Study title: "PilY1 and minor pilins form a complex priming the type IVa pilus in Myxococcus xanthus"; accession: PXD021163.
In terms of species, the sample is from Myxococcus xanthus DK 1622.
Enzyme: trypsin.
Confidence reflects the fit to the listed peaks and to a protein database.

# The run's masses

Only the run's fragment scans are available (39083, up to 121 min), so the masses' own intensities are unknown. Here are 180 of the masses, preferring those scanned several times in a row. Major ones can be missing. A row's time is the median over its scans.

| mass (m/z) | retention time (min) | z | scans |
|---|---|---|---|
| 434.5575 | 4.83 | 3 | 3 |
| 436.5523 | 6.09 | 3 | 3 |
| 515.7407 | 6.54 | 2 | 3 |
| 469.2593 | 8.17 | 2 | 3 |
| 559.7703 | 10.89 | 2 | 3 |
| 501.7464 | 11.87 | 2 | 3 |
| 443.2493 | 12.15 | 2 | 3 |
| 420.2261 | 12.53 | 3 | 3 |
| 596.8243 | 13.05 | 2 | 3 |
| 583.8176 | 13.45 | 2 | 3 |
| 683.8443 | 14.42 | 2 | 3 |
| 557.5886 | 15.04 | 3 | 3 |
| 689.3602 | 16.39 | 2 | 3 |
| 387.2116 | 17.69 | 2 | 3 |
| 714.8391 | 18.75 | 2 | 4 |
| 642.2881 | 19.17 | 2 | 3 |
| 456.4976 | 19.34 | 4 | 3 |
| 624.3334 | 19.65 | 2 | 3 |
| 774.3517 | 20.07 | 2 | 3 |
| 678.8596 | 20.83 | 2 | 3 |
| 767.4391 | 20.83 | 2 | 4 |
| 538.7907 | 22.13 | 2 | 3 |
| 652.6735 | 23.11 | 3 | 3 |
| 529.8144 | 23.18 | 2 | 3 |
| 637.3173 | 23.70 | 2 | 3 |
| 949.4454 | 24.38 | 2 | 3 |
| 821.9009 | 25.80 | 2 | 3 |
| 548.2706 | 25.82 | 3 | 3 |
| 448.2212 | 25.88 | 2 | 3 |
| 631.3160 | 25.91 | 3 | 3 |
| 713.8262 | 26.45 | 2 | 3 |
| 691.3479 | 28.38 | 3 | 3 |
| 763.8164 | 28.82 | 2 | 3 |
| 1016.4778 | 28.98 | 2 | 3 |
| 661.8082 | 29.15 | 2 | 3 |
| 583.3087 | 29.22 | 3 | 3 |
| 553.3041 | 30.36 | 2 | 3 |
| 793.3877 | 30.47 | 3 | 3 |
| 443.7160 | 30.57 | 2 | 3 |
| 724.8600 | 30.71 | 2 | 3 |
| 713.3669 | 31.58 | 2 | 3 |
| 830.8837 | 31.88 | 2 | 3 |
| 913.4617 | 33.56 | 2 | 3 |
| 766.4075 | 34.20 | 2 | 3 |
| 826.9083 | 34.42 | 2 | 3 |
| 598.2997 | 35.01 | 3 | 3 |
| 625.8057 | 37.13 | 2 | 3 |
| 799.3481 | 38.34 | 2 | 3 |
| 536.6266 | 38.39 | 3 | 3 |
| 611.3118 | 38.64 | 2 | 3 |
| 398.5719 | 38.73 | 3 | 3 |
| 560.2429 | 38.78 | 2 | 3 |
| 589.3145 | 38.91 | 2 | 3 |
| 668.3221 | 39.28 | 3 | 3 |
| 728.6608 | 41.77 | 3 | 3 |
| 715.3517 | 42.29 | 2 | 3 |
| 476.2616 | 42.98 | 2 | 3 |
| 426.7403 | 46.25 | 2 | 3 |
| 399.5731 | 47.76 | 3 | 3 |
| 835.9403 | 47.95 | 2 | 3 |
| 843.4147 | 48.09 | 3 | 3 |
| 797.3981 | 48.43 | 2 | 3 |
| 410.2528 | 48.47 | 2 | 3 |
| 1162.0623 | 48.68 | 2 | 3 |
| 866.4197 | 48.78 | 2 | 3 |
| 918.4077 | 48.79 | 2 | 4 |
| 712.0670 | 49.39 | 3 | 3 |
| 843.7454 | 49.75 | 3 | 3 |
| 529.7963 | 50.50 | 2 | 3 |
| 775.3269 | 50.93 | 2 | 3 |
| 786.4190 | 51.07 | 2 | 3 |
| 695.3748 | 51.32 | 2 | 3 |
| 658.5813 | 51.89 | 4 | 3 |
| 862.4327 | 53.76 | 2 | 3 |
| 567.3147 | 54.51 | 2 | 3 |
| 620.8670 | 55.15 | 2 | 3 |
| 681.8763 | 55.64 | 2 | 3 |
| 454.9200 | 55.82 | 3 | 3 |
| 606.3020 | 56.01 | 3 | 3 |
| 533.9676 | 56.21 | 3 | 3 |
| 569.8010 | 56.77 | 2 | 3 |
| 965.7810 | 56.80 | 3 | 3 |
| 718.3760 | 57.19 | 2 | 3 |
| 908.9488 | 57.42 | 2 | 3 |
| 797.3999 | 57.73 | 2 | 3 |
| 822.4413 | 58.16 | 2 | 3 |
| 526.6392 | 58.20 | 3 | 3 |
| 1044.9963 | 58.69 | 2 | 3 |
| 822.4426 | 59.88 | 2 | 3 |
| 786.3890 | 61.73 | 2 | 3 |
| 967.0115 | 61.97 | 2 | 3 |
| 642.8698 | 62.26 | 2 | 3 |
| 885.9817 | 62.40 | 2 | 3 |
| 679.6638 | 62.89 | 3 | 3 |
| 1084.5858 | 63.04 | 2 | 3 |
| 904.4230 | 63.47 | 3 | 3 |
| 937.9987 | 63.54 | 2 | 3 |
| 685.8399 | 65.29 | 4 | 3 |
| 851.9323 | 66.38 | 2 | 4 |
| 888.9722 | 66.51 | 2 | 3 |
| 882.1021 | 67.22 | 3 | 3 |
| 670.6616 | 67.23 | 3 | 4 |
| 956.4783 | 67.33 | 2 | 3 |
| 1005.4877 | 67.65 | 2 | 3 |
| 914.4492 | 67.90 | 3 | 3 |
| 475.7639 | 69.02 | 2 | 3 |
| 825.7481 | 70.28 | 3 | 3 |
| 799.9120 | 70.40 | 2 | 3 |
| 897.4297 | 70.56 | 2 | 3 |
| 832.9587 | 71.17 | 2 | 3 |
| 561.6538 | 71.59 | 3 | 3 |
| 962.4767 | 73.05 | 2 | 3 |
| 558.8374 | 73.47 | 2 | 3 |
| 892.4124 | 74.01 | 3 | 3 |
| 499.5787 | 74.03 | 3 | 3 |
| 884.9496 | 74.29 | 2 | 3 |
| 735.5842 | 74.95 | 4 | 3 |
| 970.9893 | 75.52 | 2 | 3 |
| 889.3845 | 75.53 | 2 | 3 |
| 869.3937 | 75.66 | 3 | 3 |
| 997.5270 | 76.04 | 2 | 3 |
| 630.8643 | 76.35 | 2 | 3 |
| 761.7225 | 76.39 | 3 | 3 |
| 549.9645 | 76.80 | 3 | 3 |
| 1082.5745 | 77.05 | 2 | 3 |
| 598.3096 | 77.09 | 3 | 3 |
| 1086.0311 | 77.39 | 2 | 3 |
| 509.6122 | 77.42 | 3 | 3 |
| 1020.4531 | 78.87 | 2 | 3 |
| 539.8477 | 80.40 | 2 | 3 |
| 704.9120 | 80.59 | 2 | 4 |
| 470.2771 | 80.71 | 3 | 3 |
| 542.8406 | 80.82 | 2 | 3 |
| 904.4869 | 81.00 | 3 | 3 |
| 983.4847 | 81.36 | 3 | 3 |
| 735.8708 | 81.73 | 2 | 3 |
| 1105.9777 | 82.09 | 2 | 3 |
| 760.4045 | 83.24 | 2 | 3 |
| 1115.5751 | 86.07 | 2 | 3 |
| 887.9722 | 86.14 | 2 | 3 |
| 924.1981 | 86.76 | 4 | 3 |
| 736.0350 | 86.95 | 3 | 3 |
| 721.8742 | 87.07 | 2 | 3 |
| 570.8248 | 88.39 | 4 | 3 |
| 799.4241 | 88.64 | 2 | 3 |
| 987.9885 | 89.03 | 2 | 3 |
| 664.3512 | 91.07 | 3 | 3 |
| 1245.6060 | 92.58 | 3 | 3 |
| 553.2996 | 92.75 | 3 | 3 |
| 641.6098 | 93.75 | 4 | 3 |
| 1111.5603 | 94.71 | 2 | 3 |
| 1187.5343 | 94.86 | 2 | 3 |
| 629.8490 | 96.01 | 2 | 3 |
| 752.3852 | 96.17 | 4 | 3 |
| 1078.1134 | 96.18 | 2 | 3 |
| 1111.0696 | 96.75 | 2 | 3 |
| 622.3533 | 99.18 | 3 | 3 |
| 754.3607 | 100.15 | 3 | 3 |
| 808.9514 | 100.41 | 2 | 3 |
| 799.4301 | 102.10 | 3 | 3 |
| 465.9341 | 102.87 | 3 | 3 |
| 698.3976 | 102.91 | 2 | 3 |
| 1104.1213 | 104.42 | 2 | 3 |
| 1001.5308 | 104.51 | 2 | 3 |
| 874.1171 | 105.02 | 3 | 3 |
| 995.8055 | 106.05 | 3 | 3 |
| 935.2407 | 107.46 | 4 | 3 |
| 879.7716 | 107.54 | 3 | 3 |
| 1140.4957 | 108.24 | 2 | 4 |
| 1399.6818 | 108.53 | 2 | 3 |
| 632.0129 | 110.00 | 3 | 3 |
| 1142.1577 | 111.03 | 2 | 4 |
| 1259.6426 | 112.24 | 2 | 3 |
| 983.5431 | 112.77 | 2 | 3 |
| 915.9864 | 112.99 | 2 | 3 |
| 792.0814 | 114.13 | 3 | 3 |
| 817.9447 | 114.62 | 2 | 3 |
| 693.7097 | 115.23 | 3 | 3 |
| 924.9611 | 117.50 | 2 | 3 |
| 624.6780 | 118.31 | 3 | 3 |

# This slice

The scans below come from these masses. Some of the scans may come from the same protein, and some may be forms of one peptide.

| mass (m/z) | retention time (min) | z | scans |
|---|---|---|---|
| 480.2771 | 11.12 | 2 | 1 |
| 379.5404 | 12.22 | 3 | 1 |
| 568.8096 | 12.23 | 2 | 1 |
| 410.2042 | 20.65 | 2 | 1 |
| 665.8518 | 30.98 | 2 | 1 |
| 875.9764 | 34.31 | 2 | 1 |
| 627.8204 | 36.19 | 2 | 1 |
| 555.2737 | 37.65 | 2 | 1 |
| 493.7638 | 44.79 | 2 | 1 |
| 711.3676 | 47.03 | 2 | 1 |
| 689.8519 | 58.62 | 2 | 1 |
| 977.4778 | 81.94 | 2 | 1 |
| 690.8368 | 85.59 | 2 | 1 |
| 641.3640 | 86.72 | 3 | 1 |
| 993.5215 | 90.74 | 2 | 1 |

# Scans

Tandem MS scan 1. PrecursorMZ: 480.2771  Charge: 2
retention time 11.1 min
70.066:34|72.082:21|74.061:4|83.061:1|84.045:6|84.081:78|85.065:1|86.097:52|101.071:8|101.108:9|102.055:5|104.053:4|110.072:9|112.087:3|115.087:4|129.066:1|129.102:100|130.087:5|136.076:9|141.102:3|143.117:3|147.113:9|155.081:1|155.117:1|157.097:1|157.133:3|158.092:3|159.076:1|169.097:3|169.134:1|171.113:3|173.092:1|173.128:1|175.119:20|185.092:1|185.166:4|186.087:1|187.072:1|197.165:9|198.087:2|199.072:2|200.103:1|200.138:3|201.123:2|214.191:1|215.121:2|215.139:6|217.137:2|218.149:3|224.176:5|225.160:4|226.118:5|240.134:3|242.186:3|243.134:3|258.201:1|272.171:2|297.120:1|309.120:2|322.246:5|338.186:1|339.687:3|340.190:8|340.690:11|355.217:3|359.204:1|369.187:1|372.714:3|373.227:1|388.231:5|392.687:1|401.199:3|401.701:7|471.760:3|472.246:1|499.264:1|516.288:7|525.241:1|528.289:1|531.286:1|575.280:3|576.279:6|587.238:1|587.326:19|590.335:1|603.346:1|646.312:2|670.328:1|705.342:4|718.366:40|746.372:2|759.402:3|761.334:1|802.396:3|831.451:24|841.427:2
Peak annotations:
175.119	y1 +R
388.231	y4 +GGV
516.288	y5 +Q
587.326	y6 +A
718.366	y7 +M
831.451	y8 +L
242.186	b2 +KL
373.227	b3 +M
158.092	y1-NH3
499.264	y5-NH3
224.176	b2-H2O
225.160	b2-NH3
355.217	b3-H2O
101.108	a1
214.191	a2
471.760	prec-NH3^2+
72.082	imm V
84.045	imm Q-NH3
84.081	imm K-NH3
86.097	imm L/I
101.071	imm Q
104.053	imm M
112.087	imm R-NH3
Hits: {"KLMAQGGVR": 0.99}

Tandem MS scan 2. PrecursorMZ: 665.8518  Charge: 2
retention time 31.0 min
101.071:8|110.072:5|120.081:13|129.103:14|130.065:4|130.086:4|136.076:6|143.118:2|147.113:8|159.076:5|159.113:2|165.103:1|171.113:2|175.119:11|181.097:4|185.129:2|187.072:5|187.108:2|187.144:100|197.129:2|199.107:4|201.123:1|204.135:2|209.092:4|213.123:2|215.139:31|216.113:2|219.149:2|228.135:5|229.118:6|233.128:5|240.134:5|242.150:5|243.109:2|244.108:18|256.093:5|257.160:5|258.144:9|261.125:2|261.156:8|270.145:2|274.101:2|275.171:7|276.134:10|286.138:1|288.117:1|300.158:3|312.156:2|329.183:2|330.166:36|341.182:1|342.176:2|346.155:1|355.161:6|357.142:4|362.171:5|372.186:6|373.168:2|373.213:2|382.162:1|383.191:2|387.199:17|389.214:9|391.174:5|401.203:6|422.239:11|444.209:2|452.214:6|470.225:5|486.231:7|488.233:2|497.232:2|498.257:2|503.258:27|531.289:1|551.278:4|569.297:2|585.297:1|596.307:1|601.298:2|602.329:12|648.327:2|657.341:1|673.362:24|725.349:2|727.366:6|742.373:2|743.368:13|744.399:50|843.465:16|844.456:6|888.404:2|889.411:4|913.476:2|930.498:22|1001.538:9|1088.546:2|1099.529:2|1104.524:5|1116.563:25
Peak annotations:
147.113	y1 +K
204.135	y2 +G
261.156	y3 +G
389.214	y4 +Q
503.258	y5 +N
602.329	y6 +V
673.362	y7 +A
744.399	y8 +A
843.465	y9 +V
422.239	y9^2+
930.498	y10 +S
1001.538	y11 +A
1116.563	y12 +D
215.139	b2 +TL
330.166	b3 +D
401.203	b4 +A
488.233	b5 +S
129.103	y1-H2O
130.086	y1-NH3
187.108	y2-NH3
372.186	y4-NH3
486.231	y5-NH3
585.297	y6-NH3
727.366	y8-NH3
913.476	y10-NH3
1099.529	y12-NH3
197.129	b2-H2O
312.156	b3-H2O
383.191	b4-H2O
470.225	b5-H2O
569.297	b6-H2O
187.144	a2
657.341	prec-NH3^2+
143.118	int. VA-CO
159.076	int. AS
171.113	int. VA
187.072	int. DA
201.123	int. LD-CO
229.118	int. LD
240.134	int. ASV-H2O
242.150	int. VAA
243.109	int. NQ
256.093	int. DAS-H2O
258.144	int. ASV
274.101	int. DAS
329.183	int. ASVA
342.176	int. VNQ
101.071	imm Q
Hits: {"TLDASVAAVNQGGK": 0.99}

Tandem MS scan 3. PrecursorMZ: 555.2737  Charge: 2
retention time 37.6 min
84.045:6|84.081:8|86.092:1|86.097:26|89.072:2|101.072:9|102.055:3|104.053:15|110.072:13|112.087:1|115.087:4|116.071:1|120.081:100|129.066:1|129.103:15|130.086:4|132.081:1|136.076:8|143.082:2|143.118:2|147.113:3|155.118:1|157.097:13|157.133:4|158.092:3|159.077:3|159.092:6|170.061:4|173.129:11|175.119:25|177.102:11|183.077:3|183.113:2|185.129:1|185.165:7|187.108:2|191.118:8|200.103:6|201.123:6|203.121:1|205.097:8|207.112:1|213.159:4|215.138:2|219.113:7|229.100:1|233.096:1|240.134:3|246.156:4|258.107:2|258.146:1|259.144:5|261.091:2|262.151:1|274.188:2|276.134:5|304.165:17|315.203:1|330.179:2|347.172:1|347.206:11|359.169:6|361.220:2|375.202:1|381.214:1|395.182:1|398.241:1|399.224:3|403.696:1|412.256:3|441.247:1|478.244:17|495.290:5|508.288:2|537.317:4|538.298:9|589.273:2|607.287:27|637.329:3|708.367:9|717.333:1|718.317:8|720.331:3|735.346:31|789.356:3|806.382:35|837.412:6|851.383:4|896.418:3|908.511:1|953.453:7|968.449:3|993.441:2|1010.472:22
Peak annotations:
175.119	y1 +R
246.156	y2 +A
347.206	y3 +T
478.244	y4 +M
607.287	y5 +E
735.346	y6 +Q
806.382	y7 +A
403.696	y7^2+
953.453	y8 +F
1010.472	y9 +G
157.097	b2 +VG
304.165	b3 +F
375.202	b4 +A
158.092	y1-NH3
330.179	y3-NH3
589.273	y5-H2O
717.333	y6-H2O
718.317	y6-NH3
359.169	y6-H2O^2+
789.356	y7-NH3
395.182	y7-NH3^2+
993.441	y9-NH3
129.103	a2
177.102	int. GF-CO
191.118	int. FA-CO
200.103	int. AQ
205.097	int. GF
219.113	int. FA
233.096	int. MT
258.107	int. QE
261.091	int. EM
276.134	int. GFA
347.172	int. FAQ
84.045	imm E-H2O
101.072	imm Q
102.055	imm E
104.053	imm M
112.087	imm R-NH3
120.081	imm F
Hits: {"VGFAQEMTAR": 0.99}
Likely co-fragmented peptide: AAMEAEFVSR (2+, m/z 555.77): b2 143.082, y2 262.151, y3 361.220, y4 508.288, y5 637.329, y6 708.367, y7 837.412, y8 968.449

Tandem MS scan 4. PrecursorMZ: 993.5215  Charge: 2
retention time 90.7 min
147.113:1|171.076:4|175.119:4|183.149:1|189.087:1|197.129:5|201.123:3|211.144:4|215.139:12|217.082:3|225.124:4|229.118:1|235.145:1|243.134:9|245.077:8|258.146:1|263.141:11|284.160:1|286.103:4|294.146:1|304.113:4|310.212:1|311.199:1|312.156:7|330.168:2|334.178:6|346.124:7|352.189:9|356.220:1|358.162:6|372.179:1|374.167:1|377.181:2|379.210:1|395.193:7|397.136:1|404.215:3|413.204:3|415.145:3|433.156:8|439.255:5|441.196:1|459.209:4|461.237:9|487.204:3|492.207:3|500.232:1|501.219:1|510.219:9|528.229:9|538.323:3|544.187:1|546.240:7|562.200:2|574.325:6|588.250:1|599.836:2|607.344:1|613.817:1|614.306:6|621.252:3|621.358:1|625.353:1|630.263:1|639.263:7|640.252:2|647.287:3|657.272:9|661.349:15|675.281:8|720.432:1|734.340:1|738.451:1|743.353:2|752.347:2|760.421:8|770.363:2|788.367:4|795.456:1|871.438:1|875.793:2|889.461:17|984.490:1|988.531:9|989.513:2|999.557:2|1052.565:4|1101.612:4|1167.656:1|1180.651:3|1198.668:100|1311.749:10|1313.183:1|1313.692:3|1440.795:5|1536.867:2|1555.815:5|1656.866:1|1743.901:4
Peak annotations:
147.113	y1 +K
404.215	y4 +GAE
461.237	y5 +G
574.325	y6 +L
661.349	y7 +S
760.421	y8 +V
889.461	y9 +E
988.531	y10 +V
1101.612	y11 +L
1198.668	y12 +P
599.836	y12^2+
1311.749	y13 +L
1440.795	y14 +E
1555.815	y15 +D
1656.866	y16 +T
1743.901	y17 +S
243.134	b2 +EL
330.168	b3 +S
546.240	b5 +TD
675.281	b6 +E
788.367	b7 +L
258.146	y2-H2O
1180.651	y12-H2O
225.124	b2-H2O
312.156	b3-H2O
413.204	b4-H2O
528.229	b5-H2O
657.272	b6-H2O
770.363	b7-H2O
215.139	a2
647.287	a6
171.076	int. ST-H2O
183.149	int. LP-CO
189.087	int. ST
201.123	int. LS
211.144	int. LP
217.082	int. TD
229.118	int. VE
245.077	int. DE
286.103	int. STD-H2O
304.113	int. STD
310.212	int. PLV
346.124	int. TDE
358.162	int. DEL
433.156	int. STDE
439.255	int. PLVE
459.209	int. TDEL
538.323	int. PLVEV
625.353	int. PLVEVS
Hits: {"ELSTDELPLVEVSLGGAEK": 0.99}

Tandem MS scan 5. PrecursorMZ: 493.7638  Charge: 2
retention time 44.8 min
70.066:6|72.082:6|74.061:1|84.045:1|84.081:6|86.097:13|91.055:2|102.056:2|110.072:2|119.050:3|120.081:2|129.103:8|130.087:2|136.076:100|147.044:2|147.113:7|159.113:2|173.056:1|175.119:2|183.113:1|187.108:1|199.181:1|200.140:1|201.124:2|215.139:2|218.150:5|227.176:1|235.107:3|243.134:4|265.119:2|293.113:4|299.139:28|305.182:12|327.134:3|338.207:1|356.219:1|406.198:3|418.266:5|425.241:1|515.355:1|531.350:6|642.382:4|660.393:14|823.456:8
Peak annotations:
147.113	y1 +K
218.150	y2 +A
305.182	y3 +S
418.266	y4 +L
531.350	y5 +L
660.393	y6 +E
823.456	y7 +Y
327.134	b2 +YY
129.103	y1-H2O
130.087	y1-NH3
200.140	y2-H2O
201.124	y2-NH3
642.382	y6-H2O
299.139	a2
199.181	int. LL-CO
215.139	int. EL-CO
227.176	int. LL
243.134	int. EL
265.119	int. YE-CO
293.113	int. YE
338.207	int. ELL-H2O
356.219	int. ELL
406.198	int. YEL
84.045	imm E-H2O
84.081	imm K-NH3
86.097	imm L/I
102.056	imm E
136.076	imm Y
Hits: {"YYELLSAK": 0.99}

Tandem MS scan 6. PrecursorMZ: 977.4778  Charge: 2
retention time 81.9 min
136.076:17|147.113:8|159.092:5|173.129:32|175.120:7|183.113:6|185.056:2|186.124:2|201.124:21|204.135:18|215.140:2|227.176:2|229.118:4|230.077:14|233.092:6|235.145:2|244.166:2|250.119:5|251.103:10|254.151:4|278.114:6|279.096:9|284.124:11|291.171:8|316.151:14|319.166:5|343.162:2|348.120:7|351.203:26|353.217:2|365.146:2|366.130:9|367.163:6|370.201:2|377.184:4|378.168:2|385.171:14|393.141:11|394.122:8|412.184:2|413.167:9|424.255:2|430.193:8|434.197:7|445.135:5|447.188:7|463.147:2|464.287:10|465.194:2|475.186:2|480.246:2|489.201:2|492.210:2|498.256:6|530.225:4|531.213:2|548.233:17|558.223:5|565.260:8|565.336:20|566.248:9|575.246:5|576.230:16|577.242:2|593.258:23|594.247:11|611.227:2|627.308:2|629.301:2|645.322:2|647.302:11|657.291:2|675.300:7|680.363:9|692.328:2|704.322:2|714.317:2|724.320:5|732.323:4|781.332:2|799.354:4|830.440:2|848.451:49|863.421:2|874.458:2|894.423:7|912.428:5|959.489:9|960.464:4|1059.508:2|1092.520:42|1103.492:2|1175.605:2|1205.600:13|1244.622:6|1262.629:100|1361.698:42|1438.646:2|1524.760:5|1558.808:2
Peak annotations:
147.113	y1 +K
204.135	y2 +G
351.203	y3 +F
464.287	y4 +I
565.336	y5 +T
680.363	y6 +D
848.451	y8 +PA
1092.520	y10 +DE
1205.600	y11 +I
1262.629	y12 +G
1361.698	y13 +V
1524.760	y14 +Y
201.124	b2 +SL
316.151	b3 +D
430.193	b4 +N
593.258	b5 +Y
692.328	b6 +V
186.124	y2-H2O
830.440	y8-H2O
959.489	y9-H2O
960.464	y9-NH3
480.246	y9-H2O^2+
1244.622	y12-H2O
183.113	b2-H2O
412.184	b4-H2O
413.167	b4-NH3
575.246	b5-H2O
576.230	b5-NH3
675.300	b6-NH3
732.323	b7-NH3
173.129	a2
565.260	a5
215.140	int. TI
229.118	int. LD
230.077	int. DN
250.119	int. NY-CO
278.114	int. NY
284.124	int. PAD
343.162	int. LDN
377.184	int. NYV
385.171	int. PADT
393.141	int. DNY
492.210	int. DNYV
498.256	int. PADTI
645.322	int. PADTIF
136.076	imm Y
Hits: {"SLDNYVGIDEPADTIFGK": 0.99}

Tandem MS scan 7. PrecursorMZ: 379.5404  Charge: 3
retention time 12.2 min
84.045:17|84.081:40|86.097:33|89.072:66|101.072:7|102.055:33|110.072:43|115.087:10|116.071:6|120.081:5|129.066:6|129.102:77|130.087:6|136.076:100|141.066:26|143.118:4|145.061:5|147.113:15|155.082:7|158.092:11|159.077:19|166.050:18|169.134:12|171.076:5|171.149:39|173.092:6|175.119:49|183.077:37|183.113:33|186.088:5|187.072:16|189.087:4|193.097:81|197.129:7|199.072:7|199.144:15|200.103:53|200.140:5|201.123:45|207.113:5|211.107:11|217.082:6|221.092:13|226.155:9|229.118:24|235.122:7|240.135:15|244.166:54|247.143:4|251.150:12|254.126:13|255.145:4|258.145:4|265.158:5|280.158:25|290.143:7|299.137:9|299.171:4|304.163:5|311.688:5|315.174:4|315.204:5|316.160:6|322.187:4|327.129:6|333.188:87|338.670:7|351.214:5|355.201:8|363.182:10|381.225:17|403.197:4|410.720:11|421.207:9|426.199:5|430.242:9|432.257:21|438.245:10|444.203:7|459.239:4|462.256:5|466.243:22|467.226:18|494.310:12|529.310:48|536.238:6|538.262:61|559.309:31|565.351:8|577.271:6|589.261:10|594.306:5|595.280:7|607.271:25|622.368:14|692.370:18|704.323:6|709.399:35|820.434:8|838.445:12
Peak annotations:
147.113	y1 +K
244.166	y2 +P
381.225	y3 +H
494.310	y4 +L
565.351	y5 +A
622.368	y6 +G
311.688	y6^2+
709.399	y7 +S
355.201	y7^2+
838.445	y8 +E
200.103	b2 +AQ
299.171	b3 +V
129.102	y1-H2O
130.087	y1-NH3
226.155	y2-H2O
692.370	y7-NH3
820.434	y8-H2O
410.720	y8-H2O^2+
183.077	b2-NH3
322.187	int. ALH
84.045	imm E-H2O
84.081	imm K-NH3
86.097	imm L/I
101.072	imm Q
102.055	imm E
110.072	imm H
Hits: {"AQVESGALHPK": 0.99}
Likely co-fragmented peptide: ADEKYPVGTR (3+, m/z 379.20): y1 175.119, b2 187.072, y3 333.188, y4 432.257, y5 529.310, b5 607.271, b6 704.323

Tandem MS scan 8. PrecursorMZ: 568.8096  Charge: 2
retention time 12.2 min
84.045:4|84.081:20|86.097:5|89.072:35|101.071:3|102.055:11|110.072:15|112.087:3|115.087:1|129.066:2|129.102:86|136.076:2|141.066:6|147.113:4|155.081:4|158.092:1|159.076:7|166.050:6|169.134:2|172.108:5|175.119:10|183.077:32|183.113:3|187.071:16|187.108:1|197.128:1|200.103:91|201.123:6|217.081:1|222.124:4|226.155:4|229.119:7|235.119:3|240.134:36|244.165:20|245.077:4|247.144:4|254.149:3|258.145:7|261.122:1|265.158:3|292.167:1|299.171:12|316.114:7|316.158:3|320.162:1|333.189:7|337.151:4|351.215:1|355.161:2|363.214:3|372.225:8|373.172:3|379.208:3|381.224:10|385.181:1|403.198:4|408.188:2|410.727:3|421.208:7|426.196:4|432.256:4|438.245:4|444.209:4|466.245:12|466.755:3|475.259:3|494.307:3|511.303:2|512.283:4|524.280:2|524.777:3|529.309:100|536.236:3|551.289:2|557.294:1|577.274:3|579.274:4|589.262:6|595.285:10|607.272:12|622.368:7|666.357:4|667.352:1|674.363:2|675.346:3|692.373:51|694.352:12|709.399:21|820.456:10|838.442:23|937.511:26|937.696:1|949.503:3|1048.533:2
Same neutral mass as scan 7, in a different charge state and at about the same time. The peaks in common include scan 7's b3, y1, y2, y3, y4, y6, y7 and y8.
Peak annotations:
147.113	y1 +K
244.165	y2 +P
381.224	y3 +H
494.307	y4 +L
622.368	y6 +GA
709.399	y7 +S
838.442	y8 +E
937.511	y9 +V
200.103	b2 +AQ
299.171	b3 +V
129.102	y1-H2O
226.155	y2-H2O
363.214	y3-H2O
692.373	y7-NH3
1048.533	y10-NH3
524.280	y10-H2O^2+
524.777	y10-NH3^2+
183.077	b2-NH3
172.108	a2
373.172	int. VESG
379.208	int. GALH
84.045	imm E-H2O
84.081	imm K-NH3
86.097	imm L/I
101.071	imm Q
102.055	imm E
110.072	imm H
Hits: {"AQVESGALHPK": 0.99}
Likely co-fragmented peptide: ADEKYPVGTR (2+, m/z 568.29): y1 175.119, b2 187.071, b3 316.114, y3 333.189, y4 432.256, b4 444.209, y5 529.309, b5 607.272

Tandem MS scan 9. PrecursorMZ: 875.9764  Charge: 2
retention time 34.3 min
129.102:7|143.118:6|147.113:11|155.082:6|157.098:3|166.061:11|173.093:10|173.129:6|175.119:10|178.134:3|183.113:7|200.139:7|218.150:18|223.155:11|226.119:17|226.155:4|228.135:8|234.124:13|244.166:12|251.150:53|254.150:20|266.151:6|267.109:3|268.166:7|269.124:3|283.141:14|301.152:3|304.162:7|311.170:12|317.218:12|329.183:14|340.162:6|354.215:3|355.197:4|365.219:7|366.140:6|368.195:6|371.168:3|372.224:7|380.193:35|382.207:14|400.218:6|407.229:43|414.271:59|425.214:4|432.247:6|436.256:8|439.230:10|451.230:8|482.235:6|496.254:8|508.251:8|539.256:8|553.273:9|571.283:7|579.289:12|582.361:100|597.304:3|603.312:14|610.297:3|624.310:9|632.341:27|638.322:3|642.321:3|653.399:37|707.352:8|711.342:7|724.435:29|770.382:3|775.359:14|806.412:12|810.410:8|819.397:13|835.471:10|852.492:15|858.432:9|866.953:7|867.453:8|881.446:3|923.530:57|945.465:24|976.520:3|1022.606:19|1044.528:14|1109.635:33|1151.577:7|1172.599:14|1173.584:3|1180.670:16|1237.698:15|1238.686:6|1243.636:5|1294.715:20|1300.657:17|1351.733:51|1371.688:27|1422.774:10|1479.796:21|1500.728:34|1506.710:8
Peak annotations:
147.113	y1 +K
218.150	y2 +A
317.218	y3 +V
414.271	y4 +P
582.361	y6 +PA
653.399	y7 +A
724.435	y8 +A
852.492	y9 +Q
923.530	y10 +A
1022.606	y11 +V
1109.635	y12 +S
1180.670	y13 +A
1237.698	y14 +G
1294.715	y15 +G
1351.733	y16 +G
1422.774	y17 +A
1479.796	y18 +G
173.093	b2 +AT
329.183	b4 +VG
400.218	b5 +A
571.283	b8 +GGG
642.321	b9 +A
129.102	y1-H2O
200.139	y2-H2O
835.471	y9-NH3
155.082	b2-H2O
254.150	b3-H2O
311.170	b4-H2O
382.207	b5-H2O
439.230	b6-H2O
496.254	b7-H2O
553.273	b8-H2O
624.310	b9-H2O
711.342	b10-H2O
810.410	b11-H2O
881.446	b12-H2O
1151.577	b15-H2O
244.166	a3
372.224	a5
157.098	int. VG
228.135	int. VGA
266.151	int. PAP
268.166	int. APV
365.219	int. PAPV
368.195	int. QAAP
436.256	int. PAPVA
Hits: {"ATVGAGGGASVAQAAPAPVAK": 0.99}

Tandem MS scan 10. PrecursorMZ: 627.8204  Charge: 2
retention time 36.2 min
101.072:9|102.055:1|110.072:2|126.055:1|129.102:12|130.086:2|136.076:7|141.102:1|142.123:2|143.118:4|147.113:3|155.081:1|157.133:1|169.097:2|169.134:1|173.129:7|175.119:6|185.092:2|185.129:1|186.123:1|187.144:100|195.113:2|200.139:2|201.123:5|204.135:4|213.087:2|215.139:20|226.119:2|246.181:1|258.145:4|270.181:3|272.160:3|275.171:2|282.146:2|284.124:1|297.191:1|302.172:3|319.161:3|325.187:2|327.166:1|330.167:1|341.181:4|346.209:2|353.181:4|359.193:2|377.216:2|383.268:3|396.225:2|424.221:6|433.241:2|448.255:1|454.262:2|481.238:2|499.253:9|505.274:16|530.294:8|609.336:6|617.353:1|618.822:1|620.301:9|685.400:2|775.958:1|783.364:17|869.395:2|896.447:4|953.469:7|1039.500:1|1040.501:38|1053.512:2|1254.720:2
Peak annotations:
175.119	y1 +R
377.216	y3 +TT
448.255	y4 +A
505.274	y5 +G
620.301	y6 +D
783.364	y7 +Y
896.447	y8 +L
953.469	y9 +G
1040.501	y10 +S
215.139	b2 +TI
302.172	b3 +S
359.193	b4 +G
341.181	b4-H2O
454.262	b5-H2O
187.144	a2
173.129	int. IS-CO
201.123	int. IS
258.145	int. ISG
136.076	imm Y
Hits: {"TISGLYDGATTR": 0.99}

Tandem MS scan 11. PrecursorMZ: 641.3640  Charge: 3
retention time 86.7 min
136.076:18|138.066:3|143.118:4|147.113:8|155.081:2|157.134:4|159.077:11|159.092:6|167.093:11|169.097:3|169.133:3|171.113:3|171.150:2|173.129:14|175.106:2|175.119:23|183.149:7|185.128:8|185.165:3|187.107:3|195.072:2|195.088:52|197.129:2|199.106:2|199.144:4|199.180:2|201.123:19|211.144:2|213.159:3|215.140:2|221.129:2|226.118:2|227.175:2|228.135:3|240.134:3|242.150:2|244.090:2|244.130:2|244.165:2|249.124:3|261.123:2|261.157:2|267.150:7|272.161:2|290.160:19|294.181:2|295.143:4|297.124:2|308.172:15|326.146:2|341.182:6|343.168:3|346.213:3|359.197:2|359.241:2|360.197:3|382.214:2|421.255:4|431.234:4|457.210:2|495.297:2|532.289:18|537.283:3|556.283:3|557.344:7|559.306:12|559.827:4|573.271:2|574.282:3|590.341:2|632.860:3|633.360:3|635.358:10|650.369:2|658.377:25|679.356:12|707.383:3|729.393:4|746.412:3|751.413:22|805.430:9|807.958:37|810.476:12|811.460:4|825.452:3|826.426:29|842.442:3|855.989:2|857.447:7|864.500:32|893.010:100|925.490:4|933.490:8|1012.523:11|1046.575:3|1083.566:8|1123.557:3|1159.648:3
Peak annotations:
175.119	y1 +R
360.197	y3 +NA
431.234	y4 +A
805.430	y7 +FVQ
933.490	y8 +Q
1046.575	y9 +L
1159.648	y10 +L
658.377	y11^2+ +R
751.413	y13^2+ +AD
807.958	y14^2+ +I
864.500	y15^2+ +L
893.010	y16^2+ +G
195.088	b2 +HG
308.172	b3 +L
421.255	b4 +I
382.214	b7^2+ +ADR
495.297	b9^2+ +LL
632.860	b11^2+ +QF
343.168	y3-NH3
707.383	y12-NH3^2+
855.989	y15-NH3^2+
290.160	b3-H2O
167.093	a2
635.358	prec-H2O^3+
143.118	int. GL-CO
157.134	int. IA-CO
171.113	int. GL
185.128	int. IA
199.180	int. LI-CO
227.175	int. LI
228.135	int. VQ
242.150	int. LQ
633.360	b11^2+ 13C
Hits: {"HGLIADRLLQFVQANAR": 0.99}

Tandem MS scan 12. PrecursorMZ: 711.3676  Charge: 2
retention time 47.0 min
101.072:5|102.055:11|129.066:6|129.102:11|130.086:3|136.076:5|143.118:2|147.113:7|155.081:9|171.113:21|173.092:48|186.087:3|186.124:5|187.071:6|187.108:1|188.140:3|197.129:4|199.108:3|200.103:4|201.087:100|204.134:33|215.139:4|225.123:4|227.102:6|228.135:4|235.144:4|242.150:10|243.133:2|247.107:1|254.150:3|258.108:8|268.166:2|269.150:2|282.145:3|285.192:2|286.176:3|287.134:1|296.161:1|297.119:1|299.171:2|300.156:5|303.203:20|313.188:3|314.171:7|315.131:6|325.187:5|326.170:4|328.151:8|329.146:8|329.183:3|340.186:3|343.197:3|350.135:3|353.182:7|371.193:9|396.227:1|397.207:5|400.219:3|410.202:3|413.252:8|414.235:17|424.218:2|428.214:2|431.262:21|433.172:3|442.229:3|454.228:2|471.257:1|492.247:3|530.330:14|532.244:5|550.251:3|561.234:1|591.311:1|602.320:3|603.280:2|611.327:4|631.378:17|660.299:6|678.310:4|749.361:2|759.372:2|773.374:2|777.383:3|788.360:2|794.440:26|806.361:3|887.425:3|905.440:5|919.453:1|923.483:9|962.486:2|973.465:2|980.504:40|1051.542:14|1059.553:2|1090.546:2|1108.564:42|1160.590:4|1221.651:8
Peak annotations:
147.113	y1 +K
204.134	y2 +G
303.203	y3 +V
431.262	y4 +Q
530.330	y5 +V
631.378	y6 +T
794.440	y7 +Y
923.483	y8 +E
980.504	y9 +G
1051.542	y10 +A
1108.564	y11 +G
1221.651	y12 +L
611.327	y12^2+
201.087	b2 +AE
314.171	b3 +L
371.193	b4 +G
442.229	b5 +A
129.102	y1-H2O
130.086	y1-NH3
186.124	y2-H2O
187.108	y2-NH3
285.192	y3-H2O
413.252	y4-H2O
414.235	y4-NH3
962.486	y9-H2O
1090.546	y11-H2O
602.320	y12-H2O^2+
296.161	b3-H2O
353.182	b4-H2O
424.218	b5-H2O
973.465	b10-H2O
173.092	a2
286.176	a3
343.197	a4
129.066	int. GA
143.118	int. LG-CO
171.113	int. LG
186.087	int. GAG
187.071	int. GE
215.139	int. EL-CO
225.123	int. EL-H2O
228.135	int. VQ
242.150	int. LGA
243.133	int. EL
258.108	int. AGE
282.145	int. ELG-H2O
299.171	int. LGAG
300.156	int. ELG
315.131	int. GAGE
329.183	int. TVQ
350.135	int. GEY
492.247	int. YTVQ
101.072	imm Q
102.055	imm E
136.076	imm Y
Hits: {"AELGAGEYTVQVGK": 0.99}

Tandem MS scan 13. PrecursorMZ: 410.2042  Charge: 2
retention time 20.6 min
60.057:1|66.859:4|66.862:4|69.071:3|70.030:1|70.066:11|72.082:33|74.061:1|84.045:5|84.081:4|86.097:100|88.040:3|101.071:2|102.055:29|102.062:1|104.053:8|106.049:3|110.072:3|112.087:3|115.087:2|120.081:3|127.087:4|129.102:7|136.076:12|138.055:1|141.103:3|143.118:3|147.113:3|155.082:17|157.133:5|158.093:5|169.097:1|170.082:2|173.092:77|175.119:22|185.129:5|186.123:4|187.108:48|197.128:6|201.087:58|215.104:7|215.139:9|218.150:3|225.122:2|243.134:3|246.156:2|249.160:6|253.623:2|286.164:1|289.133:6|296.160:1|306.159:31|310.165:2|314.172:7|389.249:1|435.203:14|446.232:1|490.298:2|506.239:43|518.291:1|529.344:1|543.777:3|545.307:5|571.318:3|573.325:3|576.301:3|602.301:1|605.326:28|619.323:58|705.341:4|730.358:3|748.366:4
Peak annotations:
175.119	y1 +R
306.159	y2 +M
435.203	y3 +E
506.239	y4 +A
253.623	y4^2+
619.323	y5 +L
310.165	y5^2+
748.366	y6 +E
201.087	b2 +AE
314.172	b3 +L
158.093	y1-NH3
289.133	y2-NH3
602.301	y5-NH3
730.358	y6-H2O
296.160	b3-H2O
173.092	a2
157.133	int. LA-CO
185.129	int. LA
215.139	int. EL-CO
225.122	int. EL-H2O
243.134	int. EL
84.045	imm E-H2O
86.097	imm L/I
102.055	imm E
104.053	imm M
112.087	imm R-NH3
Hits: {"AELAEMR": 0.99}

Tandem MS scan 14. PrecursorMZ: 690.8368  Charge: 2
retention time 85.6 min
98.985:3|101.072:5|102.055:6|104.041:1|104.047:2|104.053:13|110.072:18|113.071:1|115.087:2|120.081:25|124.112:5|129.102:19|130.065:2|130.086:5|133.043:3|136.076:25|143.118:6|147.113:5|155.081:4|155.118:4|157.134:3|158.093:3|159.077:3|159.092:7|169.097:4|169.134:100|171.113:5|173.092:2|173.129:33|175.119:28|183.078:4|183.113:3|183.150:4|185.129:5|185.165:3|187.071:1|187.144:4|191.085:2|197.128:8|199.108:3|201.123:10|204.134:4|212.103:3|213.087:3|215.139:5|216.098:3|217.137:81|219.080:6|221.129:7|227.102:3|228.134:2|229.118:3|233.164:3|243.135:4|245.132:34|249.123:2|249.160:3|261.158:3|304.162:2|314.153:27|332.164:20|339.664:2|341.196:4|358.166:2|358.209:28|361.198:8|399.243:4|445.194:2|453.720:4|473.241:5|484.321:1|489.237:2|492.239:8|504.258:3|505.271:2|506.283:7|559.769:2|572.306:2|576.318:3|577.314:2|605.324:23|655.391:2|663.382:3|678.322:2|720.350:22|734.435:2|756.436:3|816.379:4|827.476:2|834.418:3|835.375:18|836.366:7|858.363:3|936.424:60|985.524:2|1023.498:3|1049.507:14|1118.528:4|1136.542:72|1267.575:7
Peak annotations:
175.119	y1 +R
361.198	y2 +W
492.239	y3 +M
605.324	y4 +L
720.350	y5 +D
835.375	y6 +D
936.424	y7 +T
1049.507	y8 +I
1136.542	y9 +S
1267.575	y10 +M
245.132	b2 +LM
332.164	b3 +S
158.093	y1-NH3
1118.528	y9-H2O
559.769	y9-H2O^2+
314.153	b3-H2O
217.137	a2
173.129	int. SI-CO
183.113	int. SI-H2O
187.144	int. IT-CO
191.085	int. MS-CO
197.128	int. IT-H2O
201.123	int. SI
215.139	int. IT
219.080	int. MS
229.118	int. DL
445.194	int. ITDD
104.053	imm M
159.092	imm W
Hits: {"LMSITDDLMWR": 0.99}

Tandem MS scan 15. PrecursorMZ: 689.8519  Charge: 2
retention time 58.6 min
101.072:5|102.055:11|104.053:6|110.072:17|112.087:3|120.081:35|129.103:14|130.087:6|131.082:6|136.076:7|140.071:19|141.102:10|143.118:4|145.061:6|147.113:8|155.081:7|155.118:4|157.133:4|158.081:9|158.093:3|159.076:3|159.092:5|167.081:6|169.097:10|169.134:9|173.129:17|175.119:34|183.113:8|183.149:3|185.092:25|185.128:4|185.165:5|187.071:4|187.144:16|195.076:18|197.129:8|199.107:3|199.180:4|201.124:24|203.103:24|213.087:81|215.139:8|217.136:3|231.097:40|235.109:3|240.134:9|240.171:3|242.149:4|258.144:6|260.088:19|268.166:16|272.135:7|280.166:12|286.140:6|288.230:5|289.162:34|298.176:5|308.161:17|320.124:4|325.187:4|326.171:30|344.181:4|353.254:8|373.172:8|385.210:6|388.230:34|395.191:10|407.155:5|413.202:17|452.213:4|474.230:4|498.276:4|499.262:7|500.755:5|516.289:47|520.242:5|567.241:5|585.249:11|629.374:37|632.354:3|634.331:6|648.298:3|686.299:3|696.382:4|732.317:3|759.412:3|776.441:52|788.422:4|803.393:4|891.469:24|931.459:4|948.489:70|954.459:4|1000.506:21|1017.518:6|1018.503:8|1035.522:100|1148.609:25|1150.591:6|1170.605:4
Peak annotations:
175.119	y1 +R
289.162	y2 +N
388.230	y3 +V
516.289	y4 +Q
629.374	y5 +L
776.441	y6 +F
891.469	y7 +D
948.489	y8 +G
1035.522	y9 +S
1148.609	y10 +L
231.097	b2 +ET
344.181	b3 +L
158.093	y1-NH3
272.135	y2-NH3
498.276	y4-H2O
499.262	y4-NH3
759.412	y6-NH3
931.459	y8-NH3
1017.518	y9-H2O
1018.503	y9-NH3
213.087	b2-H2O
326.171	b3-H2O
413.202	b4-H2O
585.249	b6-H2O
732.317	b7-H2O
102.055	a1
203.103	a2
145.061	int. SG
173.129	int. LS-CO
183.113	int. LS-H2O
187.144	int. TL-CO
197.129	int. TL-H2O
201.124	int. LS
215.139	int. TL
240.134	int. LSG-H2O
242.149	int. LQ
258.144	int. LSG
260.088	int. SGD
320.124	int. GDF
373.172	int. LSGD
407.155	int. SGDF
101.072	imm Q
112.087	imm R-NH3
120.081	imm F
Hits: {"ETLSGDFLQVNR": 0.99}

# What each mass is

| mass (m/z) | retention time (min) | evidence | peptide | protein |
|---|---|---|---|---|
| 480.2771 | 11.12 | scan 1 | KLMAQGGVR | tyrS |
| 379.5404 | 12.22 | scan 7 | AQVESGALHPK | tyrS |
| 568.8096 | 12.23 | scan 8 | AQVESGALHPK | tyrS |
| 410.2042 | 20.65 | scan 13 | AELAEMR | tyrS |
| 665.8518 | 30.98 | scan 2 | TLDASVAAVNQGGK | Ribonucleoside-diphosphate reductase (Q1D2B1) |
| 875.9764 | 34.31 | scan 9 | ATVGAGGGASVAQAAPAPVAK | Ribonucleoside-diphosphate reductase (Q1D2B1) |
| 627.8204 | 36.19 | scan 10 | TISGLYDGATTR | Ribonucleoside-diphosphate reductase (Q1D2B1) |
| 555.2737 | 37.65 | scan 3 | VGFAQEMTAR | tyrS |
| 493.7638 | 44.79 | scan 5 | YYELLSAK | tyrS |
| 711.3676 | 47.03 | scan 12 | AELGAGEYTVQVGK | tyrS |
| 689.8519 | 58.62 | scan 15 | ETLSGDFLQVNR | Ribonucleoside-diphosphate reductase (Q1D2B1) |
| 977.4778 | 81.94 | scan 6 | SLDNYVGIDEPADTIFGK | tyrS |
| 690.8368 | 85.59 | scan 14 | LMSITDDLMWR | tyrS |
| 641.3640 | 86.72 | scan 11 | HGLIADRLLQFVQANAR | Ribonucleoside-diphosphate reductase (Q1D2B1) |
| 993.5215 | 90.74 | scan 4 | ELSTDELPLVEVSLGGAEK | tyrS |

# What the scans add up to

- Scans 1, 3, 4, 5, 6, 7, 8, 12, 13 and 14: 9 peptides of Tyrosine--tRNA ligase (tyrS, Q1D838). These scans cover residues 249-285, 288-305, 309-318, 340-358, 379-387 and 398-411 of its 420 residues.
- Scans 2, 9, 10, 11 and 15: 5 peptides of Ribonucleoside-diphosphate reductase (MXAN_5057, Q1D2B1). These scans cover residues 41-52, 106-122, 273-286, 623-634 and 744-764 of its 785 residues.